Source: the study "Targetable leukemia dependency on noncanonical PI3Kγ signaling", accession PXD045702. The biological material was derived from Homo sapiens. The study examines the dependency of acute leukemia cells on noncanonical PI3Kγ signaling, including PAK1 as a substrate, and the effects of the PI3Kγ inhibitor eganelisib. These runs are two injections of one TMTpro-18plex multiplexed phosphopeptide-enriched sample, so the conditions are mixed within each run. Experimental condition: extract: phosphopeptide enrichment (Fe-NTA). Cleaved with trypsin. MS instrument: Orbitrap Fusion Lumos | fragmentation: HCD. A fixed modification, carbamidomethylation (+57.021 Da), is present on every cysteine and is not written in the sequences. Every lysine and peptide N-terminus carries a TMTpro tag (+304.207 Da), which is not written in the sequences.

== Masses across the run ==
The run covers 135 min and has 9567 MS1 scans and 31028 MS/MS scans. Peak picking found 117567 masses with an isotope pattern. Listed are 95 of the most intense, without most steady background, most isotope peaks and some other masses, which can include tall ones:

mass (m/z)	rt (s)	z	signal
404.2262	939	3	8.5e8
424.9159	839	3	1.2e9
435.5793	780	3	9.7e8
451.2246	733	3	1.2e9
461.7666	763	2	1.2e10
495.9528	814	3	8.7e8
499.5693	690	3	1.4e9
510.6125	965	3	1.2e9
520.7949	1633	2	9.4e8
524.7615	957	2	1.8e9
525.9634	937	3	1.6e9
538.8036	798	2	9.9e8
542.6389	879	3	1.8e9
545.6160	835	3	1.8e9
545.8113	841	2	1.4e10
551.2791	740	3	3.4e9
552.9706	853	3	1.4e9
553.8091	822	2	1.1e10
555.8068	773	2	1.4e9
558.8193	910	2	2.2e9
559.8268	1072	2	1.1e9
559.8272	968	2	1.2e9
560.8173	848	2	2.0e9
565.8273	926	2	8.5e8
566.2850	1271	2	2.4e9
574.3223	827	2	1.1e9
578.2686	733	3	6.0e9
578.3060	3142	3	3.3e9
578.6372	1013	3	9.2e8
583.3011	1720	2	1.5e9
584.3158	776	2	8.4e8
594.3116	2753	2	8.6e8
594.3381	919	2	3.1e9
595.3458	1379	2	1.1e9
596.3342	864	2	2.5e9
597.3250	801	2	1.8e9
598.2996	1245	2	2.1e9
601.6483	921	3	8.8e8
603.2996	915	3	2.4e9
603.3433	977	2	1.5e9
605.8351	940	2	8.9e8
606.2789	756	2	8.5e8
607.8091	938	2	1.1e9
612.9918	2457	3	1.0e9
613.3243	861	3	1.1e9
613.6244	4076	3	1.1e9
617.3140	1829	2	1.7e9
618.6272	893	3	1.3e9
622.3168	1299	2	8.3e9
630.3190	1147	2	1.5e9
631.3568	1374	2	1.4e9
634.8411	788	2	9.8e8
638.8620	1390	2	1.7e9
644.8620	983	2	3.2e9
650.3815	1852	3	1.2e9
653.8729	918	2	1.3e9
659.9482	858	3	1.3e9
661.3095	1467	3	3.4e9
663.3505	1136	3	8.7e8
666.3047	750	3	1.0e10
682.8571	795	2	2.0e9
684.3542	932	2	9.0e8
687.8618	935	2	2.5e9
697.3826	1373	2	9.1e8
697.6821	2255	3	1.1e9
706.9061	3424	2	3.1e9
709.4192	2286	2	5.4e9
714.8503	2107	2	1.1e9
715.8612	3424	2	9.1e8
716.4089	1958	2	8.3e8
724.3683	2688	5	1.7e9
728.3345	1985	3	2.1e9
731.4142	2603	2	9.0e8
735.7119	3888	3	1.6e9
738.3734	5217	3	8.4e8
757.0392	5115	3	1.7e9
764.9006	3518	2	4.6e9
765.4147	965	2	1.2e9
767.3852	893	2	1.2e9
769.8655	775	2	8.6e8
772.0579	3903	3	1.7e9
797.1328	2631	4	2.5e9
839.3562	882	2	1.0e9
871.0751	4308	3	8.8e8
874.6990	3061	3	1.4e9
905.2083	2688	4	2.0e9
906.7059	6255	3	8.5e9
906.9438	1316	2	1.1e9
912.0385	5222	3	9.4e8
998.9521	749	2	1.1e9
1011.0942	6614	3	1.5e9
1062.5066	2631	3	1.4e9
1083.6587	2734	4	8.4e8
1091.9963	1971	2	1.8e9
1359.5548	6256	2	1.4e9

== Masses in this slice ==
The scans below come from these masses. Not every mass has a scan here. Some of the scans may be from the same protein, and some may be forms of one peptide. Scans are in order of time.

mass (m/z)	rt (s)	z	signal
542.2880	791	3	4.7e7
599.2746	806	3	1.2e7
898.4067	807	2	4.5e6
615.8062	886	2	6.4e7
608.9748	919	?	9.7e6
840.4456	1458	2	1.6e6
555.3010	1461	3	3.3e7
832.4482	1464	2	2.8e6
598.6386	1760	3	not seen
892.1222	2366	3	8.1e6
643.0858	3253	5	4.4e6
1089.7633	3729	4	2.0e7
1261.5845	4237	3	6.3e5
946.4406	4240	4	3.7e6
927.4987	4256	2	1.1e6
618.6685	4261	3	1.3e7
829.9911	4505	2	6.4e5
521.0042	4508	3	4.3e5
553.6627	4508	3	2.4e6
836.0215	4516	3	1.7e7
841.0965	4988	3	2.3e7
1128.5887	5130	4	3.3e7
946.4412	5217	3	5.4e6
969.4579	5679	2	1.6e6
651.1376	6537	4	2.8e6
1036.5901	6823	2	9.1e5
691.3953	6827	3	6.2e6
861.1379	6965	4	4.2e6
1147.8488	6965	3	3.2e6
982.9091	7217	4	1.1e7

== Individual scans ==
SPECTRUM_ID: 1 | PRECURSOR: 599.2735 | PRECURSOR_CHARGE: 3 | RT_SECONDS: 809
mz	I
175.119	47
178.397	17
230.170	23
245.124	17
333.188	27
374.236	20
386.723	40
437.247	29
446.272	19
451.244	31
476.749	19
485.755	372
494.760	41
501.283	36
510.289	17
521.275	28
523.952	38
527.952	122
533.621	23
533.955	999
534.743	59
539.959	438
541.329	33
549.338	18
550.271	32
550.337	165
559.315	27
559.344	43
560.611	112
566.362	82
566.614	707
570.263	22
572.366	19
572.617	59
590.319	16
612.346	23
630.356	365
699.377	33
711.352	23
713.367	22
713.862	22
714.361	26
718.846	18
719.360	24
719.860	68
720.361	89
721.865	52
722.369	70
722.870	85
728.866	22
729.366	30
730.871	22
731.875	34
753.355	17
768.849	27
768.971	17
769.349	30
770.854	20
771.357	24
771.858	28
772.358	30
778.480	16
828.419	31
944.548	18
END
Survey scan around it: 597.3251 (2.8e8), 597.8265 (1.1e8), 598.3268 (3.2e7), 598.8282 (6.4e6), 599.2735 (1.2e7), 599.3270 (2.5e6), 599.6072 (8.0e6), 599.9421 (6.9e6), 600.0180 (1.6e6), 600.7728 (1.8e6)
Proposed peptide: QGS[Phospho]GRES[Phospho]PSLASR [99%]
Peak labels: {"175.119": "y1 +R", "333.188": "y3 +AS", "446.272": "y4 +L", "630.356": "y6 +PS", "570.263": "y10²⁺", "245.124": "y2-NH3", "612.346": "y6-H2O", "699.377": "y7-H3PO4", "828.419": "y8-H3PO4", "521.275": "y10-H3PO4²⁺", "559.315": "b3-H3PO4", "386.723": "b5-H3PO4²⁺", "451.244": "b6-H3PO4²⁺", "534.743": "b7-H3PO4²⁺", "718.846": "b11-H3PO4²⁺", "566.614": "precursor-H3PO4³⁺"}

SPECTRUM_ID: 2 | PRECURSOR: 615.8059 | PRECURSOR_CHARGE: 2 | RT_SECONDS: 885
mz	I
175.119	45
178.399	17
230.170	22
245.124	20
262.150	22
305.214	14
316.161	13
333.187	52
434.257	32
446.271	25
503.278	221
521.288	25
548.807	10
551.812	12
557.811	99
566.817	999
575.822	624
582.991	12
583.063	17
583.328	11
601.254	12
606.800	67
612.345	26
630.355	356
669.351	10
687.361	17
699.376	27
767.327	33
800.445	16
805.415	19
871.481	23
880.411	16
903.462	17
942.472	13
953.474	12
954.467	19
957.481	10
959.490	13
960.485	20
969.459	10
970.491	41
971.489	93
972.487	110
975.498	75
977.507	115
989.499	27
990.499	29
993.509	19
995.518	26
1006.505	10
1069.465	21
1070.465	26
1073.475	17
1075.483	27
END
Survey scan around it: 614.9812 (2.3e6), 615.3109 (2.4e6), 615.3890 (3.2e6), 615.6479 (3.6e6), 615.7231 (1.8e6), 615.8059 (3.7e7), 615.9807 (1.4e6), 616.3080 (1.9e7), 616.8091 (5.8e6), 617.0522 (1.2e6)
Relative to scan 1, the neutral mass is about 565.20 Da lighter. Recurring here: that scan's y1, y3, y4 and y6.
Proposed peptide: ES[Phospho]PSLASR [99%]
Peak labels: {"175.119": "y1 +R", "262.150": "y2 +S", "333.187": "y3 +A", "446.271": "y4 +L", "630.355": "y6 +PS", "434.257": "b1 +E", "601.254": "b2 +S[Phospho]", "969.459": "b6", "245.124": "y2-NH3", "316.161": "y3-NH3", "612.345": "y6-H2O", "699.376": "y7-H3PO4", "503.278": "b2-H3PO4", "687.361": "b4-H3PO4", "767.327": "b4-H2O", "800.445": "b5-H3PO4", "880.411": "b5-H2O", "871.481": "b6-H3PO4", "566.817": "precursor-H3PO4²⁺", "606.800": "precursor-H2O²⁺", "305.214": "tag ion"}

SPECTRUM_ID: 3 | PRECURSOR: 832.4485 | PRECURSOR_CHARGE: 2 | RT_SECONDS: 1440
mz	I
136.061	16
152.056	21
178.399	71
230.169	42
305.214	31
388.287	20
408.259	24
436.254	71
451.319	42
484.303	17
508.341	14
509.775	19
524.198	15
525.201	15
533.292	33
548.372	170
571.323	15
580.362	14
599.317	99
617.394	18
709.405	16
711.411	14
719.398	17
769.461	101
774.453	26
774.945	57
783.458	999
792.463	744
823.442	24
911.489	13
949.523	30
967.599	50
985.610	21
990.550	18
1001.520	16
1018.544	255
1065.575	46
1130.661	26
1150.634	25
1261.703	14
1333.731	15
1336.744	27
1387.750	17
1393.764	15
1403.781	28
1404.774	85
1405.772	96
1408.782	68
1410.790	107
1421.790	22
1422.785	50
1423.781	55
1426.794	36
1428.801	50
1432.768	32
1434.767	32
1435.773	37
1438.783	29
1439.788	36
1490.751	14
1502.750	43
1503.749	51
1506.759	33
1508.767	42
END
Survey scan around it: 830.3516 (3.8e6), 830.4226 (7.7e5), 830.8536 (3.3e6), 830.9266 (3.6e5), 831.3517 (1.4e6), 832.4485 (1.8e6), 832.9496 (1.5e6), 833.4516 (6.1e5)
Proposed peptide: MYPPRS[Phospho]PK [99%]
Peak labels: {"451.319": "y1 +K", "548.372": "y2 +P", "1065.575": "y6", "533.292": "y6²⁺", "436.254": "b1 +M", "599.317": "b2 +Y", "949.523": "b5 +PPR", "617.394": "y3-H3PO4", "967.599": "y6-H3PO4", "484.303": "y6-H3PO4²⁺", "1130.661": "y7-H3PO4", "1018.544": "b6-H3PO4", "509.775": "b6-H3PO4²⁺", "408.259": "a1", "571.323": "a2", "783.458": "precursor-H3PO4²⁺", "823.442": "precursor-H2O²⁺", "305.214": "tag ion"}

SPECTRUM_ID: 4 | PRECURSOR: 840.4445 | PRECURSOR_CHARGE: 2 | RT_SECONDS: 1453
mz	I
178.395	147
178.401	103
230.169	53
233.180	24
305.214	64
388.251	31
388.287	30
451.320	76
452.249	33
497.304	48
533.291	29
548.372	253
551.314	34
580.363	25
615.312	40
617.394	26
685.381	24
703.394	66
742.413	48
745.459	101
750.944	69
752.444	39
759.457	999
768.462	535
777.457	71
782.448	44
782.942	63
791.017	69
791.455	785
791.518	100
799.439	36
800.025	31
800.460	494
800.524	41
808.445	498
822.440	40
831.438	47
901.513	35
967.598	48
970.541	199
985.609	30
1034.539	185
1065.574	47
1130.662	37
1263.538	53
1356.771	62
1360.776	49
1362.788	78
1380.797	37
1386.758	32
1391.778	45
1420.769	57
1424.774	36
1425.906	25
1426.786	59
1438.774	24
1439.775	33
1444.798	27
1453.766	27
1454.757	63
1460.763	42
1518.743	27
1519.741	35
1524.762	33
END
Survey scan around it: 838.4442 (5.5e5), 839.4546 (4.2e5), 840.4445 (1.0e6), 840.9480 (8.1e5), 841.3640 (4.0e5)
Compared with scan 3, this peptide measures about 15.99 Da heavier. Recurring here: scan 3's y1, y2, y6 and y6²⁺. Moved by the same mass: that scan's b1 to 452.249, b2 to 615.312.
Proposed peptide: M[Oxidation]YPPRS[Phospho]PK [99%]
Peak labels: {"451.320": "y1 +K", "548.372": "y2 +P", "1065.574": "y6", "533.291": "y6²⁺", "452.249": "b1 +M[Oxidation]", "615.312": "b2 +Y", "617.394": "y3-H3PO4", "967.598": "y6-H3PO4", "1130.662": "y7-H3PO4", "551.314": "b2-CH4SO", "1034.539": "b6-H3PO4", "791.455": "precursor-H3PO4²⁺", "808.445": "precursor-CH4SO²⁺", "831.438": "precursor-H2O²⁺", "305.214": "tag ion"}

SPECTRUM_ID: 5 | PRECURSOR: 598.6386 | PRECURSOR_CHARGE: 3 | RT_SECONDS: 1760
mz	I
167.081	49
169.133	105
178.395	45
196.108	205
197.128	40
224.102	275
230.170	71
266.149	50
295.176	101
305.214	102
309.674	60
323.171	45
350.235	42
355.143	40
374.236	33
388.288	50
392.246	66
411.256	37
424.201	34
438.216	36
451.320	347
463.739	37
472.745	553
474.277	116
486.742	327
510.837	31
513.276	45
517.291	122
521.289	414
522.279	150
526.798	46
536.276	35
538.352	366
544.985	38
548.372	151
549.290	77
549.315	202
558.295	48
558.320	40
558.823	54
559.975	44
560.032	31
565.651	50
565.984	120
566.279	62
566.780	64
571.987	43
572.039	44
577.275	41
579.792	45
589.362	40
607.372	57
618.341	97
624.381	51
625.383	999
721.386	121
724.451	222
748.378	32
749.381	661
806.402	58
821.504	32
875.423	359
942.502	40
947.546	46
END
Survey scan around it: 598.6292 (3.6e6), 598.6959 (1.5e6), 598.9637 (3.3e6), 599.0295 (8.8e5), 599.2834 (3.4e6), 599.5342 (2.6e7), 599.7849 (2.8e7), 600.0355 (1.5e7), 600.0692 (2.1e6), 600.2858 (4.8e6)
Proposed peptide: SEPMGS[Phospho]PVSSK [99%]
Peak labels: {"451.320": "y1 +K", "538.352": "y2 +S", "625.383": "y3 +S", "724.451": "y4 +V", "821.504": "y5 +P", "411.256": "y5²⁺", "392.246": "b1 +S", "521.289": "b2 +E", "618.341": "b3 +P", "749.381": "b4 +M", "806.402": "b5 +G", "607.372": "y3-H2O", "947.546": "y7-H3PO4", "474.277": "y7-H3PO4²⁺", "875.423": "b6-H3PO4", "721.386": "a4", "565.984": "precursor-H3PO4³⁺", "169.133": "PV-CO internal", "197.128": "PV internal", "305.214": "tag ion"}

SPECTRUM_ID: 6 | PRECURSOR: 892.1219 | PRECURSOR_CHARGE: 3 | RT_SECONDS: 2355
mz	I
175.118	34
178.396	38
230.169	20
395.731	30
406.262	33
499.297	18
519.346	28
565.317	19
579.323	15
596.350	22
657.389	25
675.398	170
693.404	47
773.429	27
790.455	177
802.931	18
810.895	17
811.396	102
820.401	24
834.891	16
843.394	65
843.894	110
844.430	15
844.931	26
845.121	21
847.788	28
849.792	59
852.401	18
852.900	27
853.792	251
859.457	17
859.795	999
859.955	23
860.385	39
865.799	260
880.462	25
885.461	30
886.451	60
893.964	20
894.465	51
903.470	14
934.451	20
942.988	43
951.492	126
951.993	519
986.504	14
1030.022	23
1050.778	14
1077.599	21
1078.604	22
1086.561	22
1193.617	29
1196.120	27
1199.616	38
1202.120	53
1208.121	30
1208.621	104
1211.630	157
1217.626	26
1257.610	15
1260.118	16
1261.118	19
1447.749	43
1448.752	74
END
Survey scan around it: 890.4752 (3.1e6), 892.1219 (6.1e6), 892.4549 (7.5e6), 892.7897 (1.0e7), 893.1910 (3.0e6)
Proposed peptide: TLSS[Phospho]PSNRPSGETSVPPPPAVGR [90%] or TLS[Phospho]SPSNRPSGETSVPPPPAVGR [10%]
Peak labels (top candidate): {"175.118": "y1 +R", "499.297": "y5", "596.350": "y6 +P", "693.404": "y7 +P", "790.455": "y8 +P", "395.731": "y8²⁺", "1077.599": "y11 +TSV", "1447.749": "y15", "859.457": "y17²⁺ +NR", "951.492": "y19²⁺ +PS", "406.262": "b1 +T", "519.346": "b2 +L", "579.323": "y6-NH3", "773.429": "y8-NH3", "942.988": "y19-NH3²⁺", "675.398": "b4-H3PO4", "565.317": "b8-H3PO4²⁺", "844.430": "b14-H3PO4²⁺", "893.964": "b15-H3PO4²⁺", "886.451": "precursor-NH3³⁺", "844.931": "b14-H3PO4²⁺ iso1", "859.955": "y17²⁺ iso1", "1078.604": "y11 iso1", "1448.752": "y15 iso1"}

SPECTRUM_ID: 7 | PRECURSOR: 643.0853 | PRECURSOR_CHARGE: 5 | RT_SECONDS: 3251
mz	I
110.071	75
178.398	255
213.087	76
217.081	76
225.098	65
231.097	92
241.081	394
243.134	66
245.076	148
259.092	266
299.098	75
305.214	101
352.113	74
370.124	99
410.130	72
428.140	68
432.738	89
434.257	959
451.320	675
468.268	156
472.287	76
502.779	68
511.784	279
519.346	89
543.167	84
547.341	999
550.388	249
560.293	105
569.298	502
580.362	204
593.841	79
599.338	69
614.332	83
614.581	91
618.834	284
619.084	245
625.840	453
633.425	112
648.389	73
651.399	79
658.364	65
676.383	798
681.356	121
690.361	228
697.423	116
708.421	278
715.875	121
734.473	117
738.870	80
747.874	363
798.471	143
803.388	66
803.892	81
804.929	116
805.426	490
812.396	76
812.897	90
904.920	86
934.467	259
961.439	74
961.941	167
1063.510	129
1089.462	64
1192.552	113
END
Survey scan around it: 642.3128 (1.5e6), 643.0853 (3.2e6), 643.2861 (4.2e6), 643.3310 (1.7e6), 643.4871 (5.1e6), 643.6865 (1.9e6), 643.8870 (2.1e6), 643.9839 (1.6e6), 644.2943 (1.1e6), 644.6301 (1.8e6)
Proposed peptide: ELEEEEENS[Phospho]DEDELDSHTM[Oxidation]VK [95%]
Peak labels: {"451.320": "y1 +K", "550.388": "y2 +V", "697.423": "y3 +M[Oxidation]", "798.471": "y4 +T", "468.268": "y5²⁺ +H", "511.784": "y6²⁺ +S", "569.298": "y7²⁺ +D", "625.840": "y8²⁺ +L", "690.361": "y9²⁺ +E", "747.874": "y10²⁺ +D", "812.396": "y11²⁺ +E", "434.257": "b1 +E", "547.341": "b2 +L", "676.383": "b3 +E", "805.426": "b4 +E", "934.467": "b5 +E", "1063.510": "b6 +E", "1192.552": "b7 +E", "633.425": "y3-CH4SO", "734.473": "y4-CH4SO", "502.779": "y6-H2O²⁺", "560.293": "y7-H2O²⁺", "593.841": "y8-CH4SO²⁺", "658.364": "y9-CH4SO²⁺", "681.356": "y9-H2O²⁺", "715.875": "y10-CH4SO²⁺", "738.870": "y10-H2O²⁺", "803.388": "y11-H2O²⁺", "961.439": "y14-H3PO4²⁺", "519.346": "a2", "648.389": "a3", "217.081": "DE-CO internal", "225.098": "SH internal", "231.097": "EE-CO internal", "241.081": "EE-H2O internal", "243.134": "LE internal", "245.076": "DE internal", "259.092": "EE internal", "110.071": "imm(H)", "305.214": "tag ion", "803.892": "y11-H2O²⁺ iso1", "812.897": "y11²⁺ iso1", "961.941": "y14-H3PO4²⁺ iso1"}

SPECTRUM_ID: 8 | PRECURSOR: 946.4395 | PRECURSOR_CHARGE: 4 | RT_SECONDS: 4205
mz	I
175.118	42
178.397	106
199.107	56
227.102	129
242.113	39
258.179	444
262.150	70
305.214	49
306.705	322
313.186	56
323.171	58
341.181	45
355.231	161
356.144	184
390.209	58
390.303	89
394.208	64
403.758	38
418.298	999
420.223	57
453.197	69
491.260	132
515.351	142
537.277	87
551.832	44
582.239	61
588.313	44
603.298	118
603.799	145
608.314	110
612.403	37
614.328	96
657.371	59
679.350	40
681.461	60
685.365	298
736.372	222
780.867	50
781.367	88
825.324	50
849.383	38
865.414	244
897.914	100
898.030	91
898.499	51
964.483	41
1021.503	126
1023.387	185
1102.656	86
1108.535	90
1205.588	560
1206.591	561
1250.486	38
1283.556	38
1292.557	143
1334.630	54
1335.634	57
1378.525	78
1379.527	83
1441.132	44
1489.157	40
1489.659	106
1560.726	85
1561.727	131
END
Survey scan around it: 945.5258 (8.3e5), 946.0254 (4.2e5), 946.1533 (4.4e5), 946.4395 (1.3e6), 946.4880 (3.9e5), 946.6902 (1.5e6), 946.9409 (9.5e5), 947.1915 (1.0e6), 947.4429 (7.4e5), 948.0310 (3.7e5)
Proposed peptide: LPPPPPQAPPEEENES[Phospho]EPEEPSGVEGAAFQSR [99%]
Peak labels: {"175.118": "y1 +R", "262.150": "y2 +S", "390.209": "y3 +Q", "537.277": "y4 +F", "608.314": "y5 +A", "679.350": "y6 +A", "736.372": "y7 +G", "865.414": "y8 +E", "964.483": "y9 +V", "1021.503": "y10 +G", "1108.535": "y11 +S", "1205.588": "y12 +P", "603.298": "y12²⁺", "1334.630": "y13 +E", "1560.726": "y15 +PE", "780.867": "y15²⁺", "418.298": "b1 +L", "515.351": "b2 +P", "612.403": "b3 +P", "1102.656": "b8", "390.303": "a1", "199.107": "PE-CO internal", "227.102": "PE internal", "242.113": "PSG internal", "323.171": "PPQ internal", "341.181": "PSGV internal", "356.144": "PEE internal", "394.208": "PPQA internal", "420.223": "PPPQ internal", "453.197": "PPEE internal", "491.260": "PPPQA internal", "582.239": "PPEEE internal", "588.313": "PPPPQA internal", "614.328": "PPPPPQ internal", "305.214": "tag ion", "603.799": "y12²⁺ iso1", "781.367": "y15²⁺ iso1", "1206.591": "y12 iso1", "1335.634": "y13 iso1", "1561.727": "y15 iso1"}

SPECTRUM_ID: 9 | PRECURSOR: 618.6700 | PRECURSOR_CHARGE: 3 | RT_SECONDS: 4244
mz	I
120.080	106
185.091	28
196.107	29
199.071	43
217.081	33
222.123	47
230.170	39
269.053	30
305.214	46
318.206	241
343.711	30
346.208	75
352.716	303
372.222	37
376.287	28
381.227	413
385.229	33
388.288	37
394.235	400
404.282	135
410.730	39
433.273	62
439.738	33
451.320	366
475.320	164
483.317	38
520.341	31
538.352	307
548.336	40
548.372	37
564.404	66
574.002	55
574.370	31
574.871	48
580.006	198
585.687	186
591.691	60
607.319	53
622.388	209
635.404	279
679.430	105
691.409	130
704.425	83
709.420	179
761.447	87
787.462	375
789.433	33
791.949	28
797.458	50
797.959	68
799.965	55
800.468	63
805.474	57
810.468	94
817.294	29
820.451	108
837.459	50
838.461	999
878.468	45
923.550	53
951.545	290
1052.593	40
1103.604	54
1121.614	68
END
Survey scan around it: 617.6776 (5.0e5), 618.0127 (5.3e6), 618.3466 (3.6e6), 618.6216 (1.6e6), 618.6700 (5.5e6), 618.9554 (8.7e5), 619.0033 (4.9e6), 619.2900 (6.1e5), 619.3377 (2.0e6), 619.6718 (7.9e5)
Proposed peptide: VAFSEITS[Phospho]PSK [99%]
Peak labels: {"451.320": "y1 +K", "538.352": "y2 +S", "635.404": "y3 +P", "318.206": "y3²⁺", "404.282": "b1 +V", "475.320": "b2 +A", "622.388": "b3 +F", "709.420": "b4 +S", "838.461": "b5 +E", "951.545": "b6 +I", "1052.593": "b7 +T", "520.341": "y2-H2O", "704.425": "y4-H3PO4", "352.716": "y4-H3PO4²⁺", "805.474": "y5-H3PO4", "691.409": "b4-H2O", "820.451": "b5-H2O", "1121.614": "b8-H3PO4", "376.287": "a1", "810.468": "a5", "923.550": "a6", "185.091": "PS internal", "199.071": "SE-H2O internal", "217.081": "SE internal", "269.053": "TS[Phospho] internal", "120.080": "imm(F)", "305.214": "tag ion"}

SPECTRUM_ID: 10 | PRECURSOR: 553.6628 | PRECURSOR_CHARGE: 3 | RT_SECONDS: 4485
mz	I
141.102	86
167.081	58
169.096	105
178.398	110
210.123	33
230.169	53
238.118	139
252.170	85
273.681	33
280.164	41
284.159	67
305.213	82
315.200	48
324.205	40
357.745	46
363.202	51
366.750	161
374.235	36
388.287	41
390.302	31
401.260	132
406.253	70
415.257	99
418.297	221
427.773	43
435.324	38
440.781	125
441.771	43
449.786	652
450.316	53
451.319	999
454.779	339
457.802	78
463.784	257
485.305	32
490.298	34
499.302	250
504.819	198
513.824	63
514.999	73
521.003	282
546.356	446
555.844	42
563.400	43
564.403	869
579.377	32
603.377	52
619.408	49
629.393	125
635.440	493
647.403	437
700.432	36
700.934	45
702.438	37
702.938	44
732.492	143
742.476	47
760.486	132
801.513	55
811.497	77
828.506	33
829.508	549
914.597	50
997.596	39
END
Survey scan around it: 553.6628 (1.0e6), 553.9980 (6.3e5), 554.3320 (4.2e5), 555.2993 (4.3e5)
Proposed peptide: LQTLS[Phospho]PALK [99%]
Peak labels: {"451.319": "y1 +K", "564.403": "y2 +L", "635.440": "y3 +A", "732.492": "y4 +P", "366.750": "y4²⁺", "418.297": "b1 +L", "546.356": "b2 +Q", "647.403": "b3 +T", "760.486": "b4 +L", "801.513": "y5-H3PO4", "401.260": "y5-H3PO4²⁺", "914.597": "y6-H3PO4", "457.802": "y6-H3PO4²⁺", "629.393": "b3-H2O", "742.476": "b4-H2O", "829.508": "b5-H3PO4", "997.596": "b7-H3PO4", "390.302": "a1", "619.408": "a3", "521.003": "precursor-H3PO4³⁺", "141.102": "PA-CO internal", "169.096": "PA internal", "305.213": "tag ion"}

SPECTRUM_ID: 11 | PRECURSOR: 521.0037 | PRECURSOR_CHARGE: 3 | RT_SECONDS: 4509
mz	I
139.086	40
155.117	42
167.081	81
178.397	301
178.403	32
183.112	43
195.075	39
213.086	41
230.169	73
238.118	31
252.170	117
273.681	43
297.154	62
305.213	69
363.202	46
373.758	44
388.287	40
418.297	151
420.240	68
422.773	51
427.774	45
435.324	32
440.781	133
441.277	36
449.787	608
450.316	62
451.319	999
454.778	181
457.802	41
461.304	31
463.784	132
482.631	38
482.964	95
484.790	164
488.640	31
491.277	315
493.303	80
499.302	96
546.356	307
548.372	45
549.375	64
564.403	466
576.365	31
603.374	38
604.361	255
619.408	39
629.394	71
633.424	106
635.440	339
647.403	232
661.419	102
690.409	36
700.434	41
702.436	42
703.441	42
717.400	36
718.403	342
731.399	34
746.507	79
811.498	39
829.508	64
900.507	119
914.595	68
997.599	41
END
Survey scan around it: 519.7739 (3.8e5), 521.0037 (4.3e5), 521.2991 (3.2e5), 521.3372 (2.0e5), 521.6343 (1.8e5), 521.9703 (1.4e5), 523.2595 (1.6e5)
Relative to scan 10, the neutral mass is about 97.98 Da lighter. Shared peaks include that scan's b1, b2, b3, y1, y2 and y3.
Proposed peptide: LQTLS[Dehydrated]PALK [90%]
Peak labels: {"451.319": "y1 +K", "564.403": "y2 +L", "635.440": "y3 +A", "914.595": "y6 +LS[Dehydrated]P", "457.802": "y6²⁺", "418.297": "b1 +L", "546.356": "b2 +Q", "647.403": "b3 +T", "829.508": "b5 +LS[Dehydrated]", "997.599": "b7 +PA", "629.394": "b3-H2O", "811.498": "b5-H2O", "619.408": "a3", "238.118": "S[Dehydrated]PA internal", "305.213": "tag ion"}

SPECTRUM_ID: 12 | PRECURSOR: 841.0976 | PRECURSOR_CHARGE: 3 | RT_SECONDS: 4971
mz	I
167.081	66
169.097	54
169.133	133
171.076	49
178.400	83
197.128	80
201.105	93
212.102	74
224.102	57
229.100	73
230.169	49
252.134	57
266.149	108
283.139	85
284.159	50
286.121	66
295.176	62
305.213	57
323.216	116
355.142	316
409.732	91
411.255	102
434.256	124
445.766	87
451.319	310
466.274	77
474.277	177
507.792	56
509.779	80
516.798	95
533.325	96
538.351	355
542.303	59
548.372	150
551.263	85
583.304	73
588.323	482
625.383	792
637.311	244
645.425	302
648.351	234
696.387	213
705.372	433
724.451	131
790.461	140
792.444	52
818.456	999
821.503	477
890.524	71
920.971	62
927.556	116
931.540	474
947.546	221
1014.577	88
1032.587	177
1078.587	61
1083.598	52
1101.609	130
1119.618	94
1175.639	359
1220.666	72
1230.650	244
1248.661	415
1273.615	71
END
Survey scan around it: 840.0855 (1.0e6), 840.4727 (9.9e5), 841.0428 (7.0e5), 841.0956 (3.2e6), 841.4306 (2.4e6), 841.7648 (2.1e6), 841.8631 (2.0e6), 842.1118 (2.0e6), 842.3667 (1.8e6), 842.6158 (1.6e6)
Against scan 5, the neutral mass is about 727.38 Da heavier. The peaks in common include scan 5's y1, y2, y3, y4, y5 and y5²⁺. Moved by the same mass: scan 5's b1 to 1119.618 (b8 here), b2 to 1248.661 (b9 here).
Proposed peptide: EVDGLLTSEPMGS[Phospho]PVSSK [99%]
Peak labels: {"451.319": "y1 +K", "538.351": "y2 +S", "625.383": "y3 +S", "724.451": "y4 +V", "821.503": "y5 +P", "411.255": "y5²⁺", "1273.615": "y9", "637.311": "y9²⁺", "434.256": "b1 +E", "533.325": "b2 +V", "648.351": "b3 +D", "705.372": "b4 +G", "818.456": "b5 +L", "931.540": "b6 +L", "1032.587": "b7 +T", "1119.618": "b8 +S", "1248.661": "b9 +E", "890.524": "y6-H3PO4", "445.766": "y6-H3PO4²⁺", "947.546": "y7-H3PO4", "474.277": "y7-H3PO4²⁺", "1078.587": "y8-H3PO4", "1175.639": "y9-H3PO4", "588.323": "y9-H3PO4²⁺", "1014.577": "b7-H2O", "1101.609": "b8-H2O", "1230.650": "b9-H2O", "790.461": "a5", "1220.666": "a9", "169.133": "PV-CO internal", "197.128": "PV internal", "201.105": "PM-CO internal", "229.100": "PM internal", "266.149": "PVS-H2O internal", "284.159": "PVS internal", "286.121": "PMG internal", "305.213": "tag ion"}

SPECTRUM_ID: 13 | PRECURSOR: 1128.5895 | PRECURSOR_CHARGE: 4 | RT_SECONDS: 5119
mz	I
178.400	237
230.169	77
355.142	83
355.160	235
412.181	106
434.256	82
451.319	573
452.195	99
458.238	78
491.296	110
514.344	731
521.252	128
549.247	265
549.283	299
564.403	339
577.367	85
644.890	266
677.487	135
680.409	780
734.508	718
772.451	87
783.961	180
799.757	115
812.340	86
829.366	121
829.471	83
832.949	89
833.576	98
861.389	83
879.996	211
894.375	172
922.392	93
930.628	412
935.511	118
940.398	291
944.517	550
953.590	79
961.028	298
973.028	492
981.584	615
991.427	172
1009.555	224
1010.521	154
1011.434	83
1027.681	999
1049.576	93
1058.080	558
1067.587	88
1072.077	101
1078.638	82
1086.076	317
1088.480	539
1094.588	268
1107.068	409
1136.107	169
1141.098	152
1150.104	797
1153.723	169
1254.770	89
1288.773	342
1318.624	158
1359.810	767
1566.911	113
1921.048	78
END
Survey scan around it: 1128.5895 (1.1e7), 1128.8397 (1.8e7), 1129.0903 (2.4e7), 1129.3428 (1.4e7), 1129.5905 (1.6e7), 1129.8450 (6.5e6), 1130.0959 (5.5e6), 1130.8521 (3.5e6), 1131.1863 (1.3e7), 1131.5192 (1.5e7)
Proposed peptide: EDKPPLAPSGGTEGPEQPPPPCPSQTGS[Phospho]PPVGLIK [98%]
Peak labels: {"451.319": "y1 +K", "564.403": "y2 +I", "677.487": "y3 +L", "734.508": "y4 +G", "833.576": "y5 +V", "930.628": "y6 +P", "1027.681": "y7 +P", "514.344": "y7²⁺", "832.949": "y13²⁺", "1107.068": "y18²⁺", "434.256": "b1 +E", "549.283": "b2 +D", "981.584": "b3 +K", "491.296": "b3²⁺", "1078.638": "b4 +P", "1288.773": "b6 +PL", "644.890": "b6²⁺", "1359.810": "b7 +A", "680.409": "b7²⁺", "772.451": "b9²⁺ +PS", "829.471": "b11²⁺ +GG", "879.996": "b12²⁺ +T", "944.517": "b13²⁺ +E", "973.028": "b14²⁺ +G", "1086.076": "b16²⁺ +PE", "1150.104": "b17²⁺ +Q", "1153.723": "y9-H3PO4", "577.367": "y9-H3PO4²⁺", "1254.770": "y10-H3PO4", "1566.911": "y13-H3PO4", "783.961": "y13-H3PO4²⁺", "1921.048": "y16-H3PO4", "961.028": "y16-H3PO4²⁺", "1009.555": "y17-H3PO4²⁺", "1058.080": "y18-H3PO4²⁺", "935.511": "b13-H2O²⁺", "1141.098": "b17-H2O²⁺", "953.590": "a3", "355.142": "PPC internal", "355.160": "PEQ internal", "412.181": "GPEQ internal", "452.195": "PPPC internal", "549.247": "PPPPC internal"}

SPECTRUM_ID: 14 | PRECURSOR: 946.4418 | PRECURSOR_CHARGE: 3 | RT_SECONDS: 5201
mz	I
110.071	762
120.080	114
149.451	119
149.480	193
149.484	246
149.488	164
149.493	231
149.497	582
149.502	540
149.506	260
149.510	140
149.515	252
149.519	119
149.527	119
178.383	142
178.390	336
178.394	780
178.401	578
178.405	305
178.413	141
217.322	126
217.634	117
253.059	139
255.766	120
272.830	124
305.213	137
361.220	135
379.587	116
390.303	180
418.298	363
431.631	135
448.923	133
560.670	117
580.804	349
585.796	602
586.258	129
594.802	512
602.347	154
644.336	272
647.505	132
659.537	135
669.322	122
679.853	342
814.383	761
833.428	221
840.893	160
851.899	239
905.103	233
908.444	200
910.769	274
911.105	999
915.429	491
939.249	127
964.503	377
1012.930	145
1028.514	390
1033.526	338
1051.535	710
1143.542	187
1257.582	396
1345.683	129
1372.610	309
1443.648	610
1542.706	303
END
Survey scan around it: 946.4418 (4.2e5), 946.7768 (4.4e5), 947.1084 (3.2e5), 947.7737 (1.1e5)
Proposed peptide: no confident match

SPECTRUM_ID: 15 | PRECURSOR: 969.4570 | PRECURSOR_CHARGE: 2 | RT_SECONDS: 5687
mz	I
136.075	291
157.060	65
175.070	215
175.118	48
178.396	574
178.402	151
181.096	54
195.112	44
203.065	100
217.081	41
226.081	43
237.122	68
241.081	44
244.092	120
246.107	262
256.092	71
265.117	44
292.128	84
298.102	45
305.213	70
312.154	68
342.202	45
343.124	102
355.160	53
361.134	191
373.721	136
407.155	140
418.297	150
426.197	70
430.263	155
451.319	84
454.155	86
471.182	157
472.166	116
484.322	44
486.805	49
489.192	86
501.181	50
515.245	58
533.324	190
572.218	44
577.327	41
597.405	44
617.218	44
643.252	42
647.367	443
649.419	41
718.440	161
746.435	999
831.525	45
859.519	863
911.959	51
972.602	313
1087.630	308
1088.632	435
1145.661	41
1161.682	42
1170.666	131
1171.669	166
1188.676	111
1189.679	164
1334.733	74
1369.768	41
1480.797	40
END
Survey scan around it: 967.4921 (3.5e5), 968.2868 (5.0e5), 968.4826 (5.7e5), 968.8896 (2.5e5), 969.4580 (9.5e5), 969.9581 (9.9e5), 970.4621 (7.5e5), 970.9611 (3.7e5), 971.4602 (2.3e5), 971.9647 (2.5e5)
Proposed peptide: LDNVLLDTYQDAS[Phospho]S [75%] or LDNVLLDTYQDASS[Phospho] [20%]
Peak labels (top candidate): {"418.297": "b1 +L", "533.324": "b2 +D", "647.367": "b3 +N", "746.435": "b4 +V", "859.519": "b5 +L", "972.602": "b6 +L", "1087.630": "b7 +D", "1188.676": "b8 +T", "175.070": "y2-H3PO4", "246.107": "y3-H3PO4", "361.134": "y4-H3PO4", "489.192": "y5-H3PO4", "1170.666": "b8-H2O", "718.440": "a4", "831.525": "a5", "217.081": "DT internal", "237.122": "TY-CO internal", "244.092": "QD internal", "265.117": "TY internal", "292.128": "YQ internal", "342.202": "LLD internal", "407.155": "YQD internal", "136.075": "imm(Y)", "305.213": "tag ion", "1171.669": "b8-H2O iso1"}

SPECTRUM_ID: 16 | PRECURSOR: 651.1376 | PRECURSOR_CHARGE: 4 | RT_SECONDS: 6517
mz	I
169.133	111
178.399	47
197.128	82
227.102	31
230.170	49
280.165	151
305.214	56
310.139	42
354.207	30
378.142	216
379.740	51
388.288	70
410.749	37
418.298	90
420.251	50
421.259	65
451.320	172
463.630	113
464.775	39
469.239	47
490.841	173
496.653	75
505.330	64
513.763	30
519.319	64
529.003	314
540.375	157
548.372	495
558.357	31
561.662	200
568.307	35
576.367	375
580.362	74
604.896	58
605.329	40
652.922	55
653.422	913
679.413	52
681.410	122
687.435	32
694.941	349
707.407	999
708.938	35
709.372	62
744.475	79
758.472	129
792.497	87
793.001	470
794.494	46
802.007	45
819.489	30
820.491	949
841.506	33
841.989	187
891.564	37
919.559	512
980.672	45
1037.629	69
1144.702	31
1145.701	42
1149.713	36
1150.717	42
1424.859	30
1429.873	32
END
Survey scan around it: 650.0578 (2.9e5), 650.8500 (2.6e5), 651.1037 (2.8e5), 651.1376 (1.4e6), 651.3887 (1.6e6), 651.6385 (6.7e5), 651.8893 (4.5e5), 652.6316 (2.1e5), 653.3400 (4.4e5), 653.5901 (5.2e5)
Proposed peptide: LSAMLVPVT[Phospho]PEVKPK [99%]
Peak labels: {"451.320": "y1 +K", "548.372": "y2 +P", "980.672": "y3 +K", "490.841": "y3²⁺", "540.375": "y4²⁺ +V", "604.896": "y5²⁺ +E", "653.422": "y6²⁺ +P", "841.989": "y9²⁺ +PVT[Phospho]", "561.662": "y9³⁺", "418.298": "b1 +L", "505.330": "b2 +S", "576.367": "b3 +A", "707.407": "b4 +M", "820.491": "b5 +L", "919.559": "b6 +V", "694.941": "y7-H3PO4²⁺", "744.475": "y8-H3PO4²⁺", "793.001": "y9-H3PO4²⁺", "558.357": "b3-H2O", "679.413": "a4", "792.497": "a5", "891.564": "a6", "169.133": "VP-CO internal", "197.128": "VP internal", "227.102": "PE internal", "378.142": "PVT[Phospho] internal", "758.472": "PEVK internal", "305.214": "tag ion"}

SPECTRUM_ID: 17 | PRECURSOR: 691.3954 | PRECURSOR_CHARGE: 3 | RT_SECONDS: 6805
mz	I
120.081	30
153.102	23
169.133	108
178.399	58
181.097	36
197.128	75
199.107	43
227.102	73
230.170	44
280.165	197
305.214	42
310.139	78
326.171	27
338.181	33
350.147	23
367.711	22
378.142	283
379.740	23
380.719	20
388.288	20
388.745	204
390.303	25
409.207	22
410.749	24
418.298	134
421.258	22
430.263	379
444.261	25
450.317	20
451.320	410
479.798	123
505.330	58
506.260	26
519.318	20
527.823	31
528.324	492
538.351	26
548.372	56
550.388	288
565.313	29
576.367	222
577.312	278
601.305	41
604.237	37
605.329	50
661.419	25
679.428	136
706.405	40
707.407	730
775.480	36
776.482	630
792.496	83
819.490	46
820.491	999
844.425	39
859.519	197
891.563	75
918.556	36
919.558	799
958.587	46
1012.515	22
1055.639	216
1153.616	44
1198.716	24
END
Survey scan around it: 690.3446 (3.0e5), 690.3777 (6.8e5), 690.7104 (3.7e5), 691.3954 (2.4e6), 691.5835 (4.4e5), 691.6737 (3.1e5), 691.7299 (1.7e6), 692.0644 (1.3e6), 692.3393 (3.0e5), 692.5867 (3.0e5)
Against scan 16, this peptide measures about 529.36 Da lighter. Shared peaks include that scan's b1, b2, b3, b4, b5, b6 and y1. Shifted by that mass, divided by the ion's charge: that scan's y6²⁺ to 388.745 (y4²⁺ here), y9²⁺ to 577.312 (y7²⁺ here).
Proposed peptide: LSAMLVPVT[Phospho]PEVK [99%]
Peak labels: {"451.320": "y1 +K", "550.388": "y2 +V", "679.428": "y3 +E", "776.482": "y4 +P", "388.745": "y4²⁺", "1153.616": "y7 +PVT[Phospho]", "577.312": "y7²⁺", "418.298": "b1 +L", "505.330": "b2 +S", "576.367": "b3 +A", "707.407": "b4 +M", "820.491": "b5 +L", "919.558": "b6 +V", "661.419": "y3-H2O", "379.740": "y4-H2O²⁺", "859.519": "y5-H3PO4", "430.263": "y5-H3PO4²⁺", "958.587": "y6-H3PO4", "479.798": "y6-H3PO4²⁺", "1055.639": "y7-H3PO4", "528.324": "y7-H3PO4²⁺", "1198.716": "b9-H3PO4", "390.303": "a1", "548.372": "a3", "792.496": "a5", "891.563": "a6", "169.133": "VP-CO internal", "197.128": "VP internal", "199.107": "PE-CO internal", "227.102": "PE internal", "326.171": "PEV internal", "378.142": "PVT[Phospho] internal", "604.237": "PVT[Phospho]PE internal", "305.214": "tag ion"}

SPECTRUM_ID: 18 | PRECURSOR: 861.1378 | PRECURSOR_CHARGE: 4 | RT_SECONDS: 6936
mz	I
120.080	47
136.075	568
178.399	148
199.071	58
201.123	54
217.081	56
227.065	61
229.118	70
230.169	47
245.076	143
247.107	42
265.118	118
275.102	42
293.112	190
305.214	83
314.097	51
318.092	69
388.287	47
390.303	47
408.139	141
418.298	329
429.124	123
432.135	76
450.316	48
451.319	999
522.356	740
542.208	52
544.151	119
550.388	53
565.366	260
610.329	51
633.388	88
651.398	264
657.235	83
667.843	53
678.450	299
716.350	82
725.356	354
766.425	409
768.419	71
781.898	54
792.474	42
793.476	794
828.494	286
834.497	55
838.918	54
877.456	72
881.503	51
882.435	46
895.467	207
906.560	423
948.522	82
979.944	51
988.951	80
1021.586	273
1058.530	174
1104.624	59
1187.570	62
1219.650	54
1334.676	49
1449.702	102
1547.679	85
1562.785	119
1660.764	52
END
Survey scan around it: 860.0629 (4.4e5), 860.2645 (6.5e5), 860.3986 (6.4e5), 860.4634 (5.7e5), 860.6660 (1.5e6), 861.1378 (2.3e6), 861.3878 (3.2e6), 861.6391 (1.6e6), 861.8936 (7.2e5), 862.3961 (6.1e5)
Proposed peptide: IFLDLDT[Phospho]DDDLNSDDYEYEDEAK [99%]
Peak labels: {"451.319": "y1 +K", "522.356": "y2 +A", "651.398": "y3 +E", "766.425": "y4 +D", "895.467": "y5 +E", "1058.530": "y6 +Y", "1187.570": "y7 +E", "418.298": "b1 +I", "565.366": "b2 +F", "678.450": "b3 +L", "793.476": "b4 +D", "906.560": "b5 +L", "1021.586": "b6 +D", "1547.679": "b10", "1660.764": "b11 +L", "633.388": "y3-H2O", "877.456": "y5-H2O", "1104.624": "b7-H3PO4", "1219.650": "b8-H3PO4", "1334.676": "b9-H3PO4", "1449.702": "b10-H3PO4", "1562.785": "b11-H3PO4", "390.303": "a1", "201.123": "LD-CO internal", "217.081": "ED-CO internal", "227.065": "ED-H2O internal", "229.118": "LD internal", "245.076": "ED internal", "265.118": "YE-CO internal", "275.102": "YE-H2O internal", "293.112": "YE internal", "318.092": "SDD internal", "408.139": "DYE internal", "432.135": "NSDD internal", "120.080": "imm(F)", "136.075": "imm(Y)", "305.214": "tag ion"}

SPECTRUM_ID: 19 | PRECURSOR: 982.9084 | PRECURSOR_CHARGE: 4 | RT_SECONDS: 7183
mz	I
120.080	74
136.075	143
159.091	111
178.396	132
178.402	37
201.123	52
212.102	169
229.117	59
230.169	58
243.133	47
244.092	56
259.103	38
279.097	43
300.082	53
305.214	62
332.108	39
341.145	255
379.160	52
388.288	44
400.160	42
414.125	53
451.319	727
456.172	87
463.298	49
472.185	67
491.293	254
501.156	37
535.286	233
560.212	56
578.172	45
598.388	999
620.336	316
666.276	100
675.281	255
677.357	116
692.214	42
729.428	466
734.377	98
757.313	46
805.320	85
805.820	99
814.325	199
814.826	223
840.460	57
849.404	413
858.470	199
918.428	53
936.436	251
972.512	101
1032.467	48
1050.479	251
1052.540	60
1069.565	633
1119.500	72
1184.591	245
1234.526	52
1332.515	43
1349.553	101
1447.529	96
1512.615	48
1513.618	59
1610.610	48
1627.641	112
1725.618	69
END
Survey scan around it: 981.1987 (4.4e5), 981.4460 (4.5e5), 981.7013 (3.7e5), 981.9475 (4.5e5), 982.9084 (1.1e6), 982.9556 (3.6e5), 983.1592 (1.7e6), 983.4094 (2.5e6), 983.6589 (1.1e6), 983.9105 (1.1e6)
Proposed peptide: WEGGDSNS[Phospho]DDYDLESDMSNGWDPNEMFK [99%]
Peak labels: {"451.319": "y1 +K", "598.388": "y2 +F", "729.428": "y3 +M", "858.470": "y4 +E", "972.512": "y5 +N", "1069.565": "y6 +P", "535.286": "y6²⁺", "1184.591": "y7 +D", "491.293": "b1 +W", "620.336": "b2 +E", "677.357": "b3 +G", "734.377": "b4 +G", "849.404": "b5 +D", "936.436": "b6 +S", "1050.479": "b7 +N", "1332.515": "b9 +S[Phospho]D", "1447.529": "b10 +D", "1725.618": "b12 +YD", "840.460": "y4-H2O", "1052.540": "y6-NH3", "918.428": "b6-H2O", "1032.467": "b7-H2O", "1119.500": "b8-H3PO4", "1234.526": "b9-H3PO4", "1349.553": "b10-H3PO4", "1512.615": "b11-H3PO4", "1627.641": "b12-H3PO4", "463.298": "a1", "201.123": "DL-CO internal", "212.102": "PN internal", "229.117": "DL internal", "243.133": "LE internal", "244.092": "NE internal", "259.103": "SNG internal", "279.097": "DY internal", "332.108": "ESD internal", "341.145": "PNE internal", "456.172": "DPNE internal", "472.185": "PNEM internal", "120.080": "imm(F)", "136.075": "imm(Y)", "159.091": "imm(W)", "305.214": "tag ion", "1513.618": "b11-H3PO4 iso1"}

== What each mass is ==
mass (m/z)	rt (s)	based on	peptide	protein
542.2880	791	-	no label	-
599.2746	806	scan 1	QGS[Phospho]GRES[Phospho]PSLASR	ATXN2L
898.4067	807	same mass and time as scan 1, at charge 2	QGS[Phospho]GRES[Phospho]PSLASR	ATXN2L
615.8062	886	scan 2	ES[Phospho]PSLASR	ATXN2L
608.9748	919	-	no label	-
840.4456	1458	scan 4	M[Oxidation]YPPRS[Phospho]PK	ATXN2L
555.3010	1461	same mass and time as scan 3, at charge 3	MYPPRS[Phospho]PK	ATXN2L
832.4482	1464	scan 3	MYPPRS[Phospho]PK	ATXN2L
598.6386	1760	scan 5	SEPMGS[Phospho]PVSSK	ATXN2L
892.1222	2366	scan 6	TLSS[Phospho]PSNRPSGETSVPPPPAVGR (site uncertain)	ATXN2L
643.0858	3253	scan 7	ELEEEEENS[Phospho]DEDELDSHTM[Oxidation]VK	STK3
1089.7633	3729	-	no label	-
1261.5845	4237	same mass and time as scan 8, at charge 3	LPPPPPQAPPEEENES[Phospho]EPEEPSGVEGAAFQSR	KDM1A
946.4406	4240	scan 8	LPPPPPQAPPEEENES[Phospho]EPEEPSGVEGAAFQSR	KDM1A
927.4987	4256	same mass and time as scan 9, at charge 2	VAFSEITS[Phospho]PSK	ORC1
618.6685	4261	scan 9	VAFSEITS[Phospho]PSK	ORC1
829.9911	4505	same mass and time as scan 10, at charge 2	LQTLS[Phospho]PALK	ORC1
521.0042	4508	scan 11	LQTLS[Dehydrated]PALK	ORC1
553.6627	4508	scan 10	LQTLS[Phospho]PALK	ORC1
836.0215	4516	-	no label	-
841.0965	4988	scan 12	EVDGLLTSEPMGS[Phospho]PVSSK	ATXN2L
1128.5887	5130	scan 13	EDKPPLAPSGGTEGPEQPPPPCPSQTGS[Phospho]PPVGLIK	ATXN2L
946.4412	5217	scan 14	no label	-
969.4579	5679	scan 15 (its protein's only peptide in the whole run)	LDNVLLDTYQDAS[Phospho]S (site uncertain)	SEPSECS (rests on one peptide)
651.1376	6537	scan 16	LSAMLVPVT[Phospho]PEVKPK	HMGN5
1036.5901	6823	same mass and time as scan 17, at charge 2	LSAMLVPVT[Phospho]PEVK	HMGN5
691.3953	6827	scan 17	LSAMLVPVT[Phospho]PEVK	HMGN5
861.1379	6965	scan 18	IFLDLDT[Phospho]DDDLNSDDYEYEDEAK	USP13
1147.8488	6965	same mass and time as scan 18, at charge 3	IFLDLDT[Phospho]DDDLNSDDYEYEDEAK	USP13
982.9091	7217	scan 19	WEGGDSNS[Phospho]DDYDLESDMSNGWDPNEMFK	ATXN2L

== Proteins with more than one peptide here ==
- Scans 1, 2, 3, 4, 5, 6, 12, 13 and 19: 8 peptides of Ataxin-2-like protein (ATXN2L, Q8WWM7). These scans cover residues 231-258, 333-345, 421-451, 582-599 and 607-641 of its 1075 residues.
- Scans 9, 10 and 11: 2 peptides of Origin recognition complex subunit 1 (ORC1, Q13415). These scans cover residues 266-276 and 283-291 of its 861 residues.
- Scans 16 and 17: 2 peptides of High mobility group nucleosome-binding domain-containing protein 5 (HMGN5, P82970). These scans cover residues 23-37 of its 282 residues.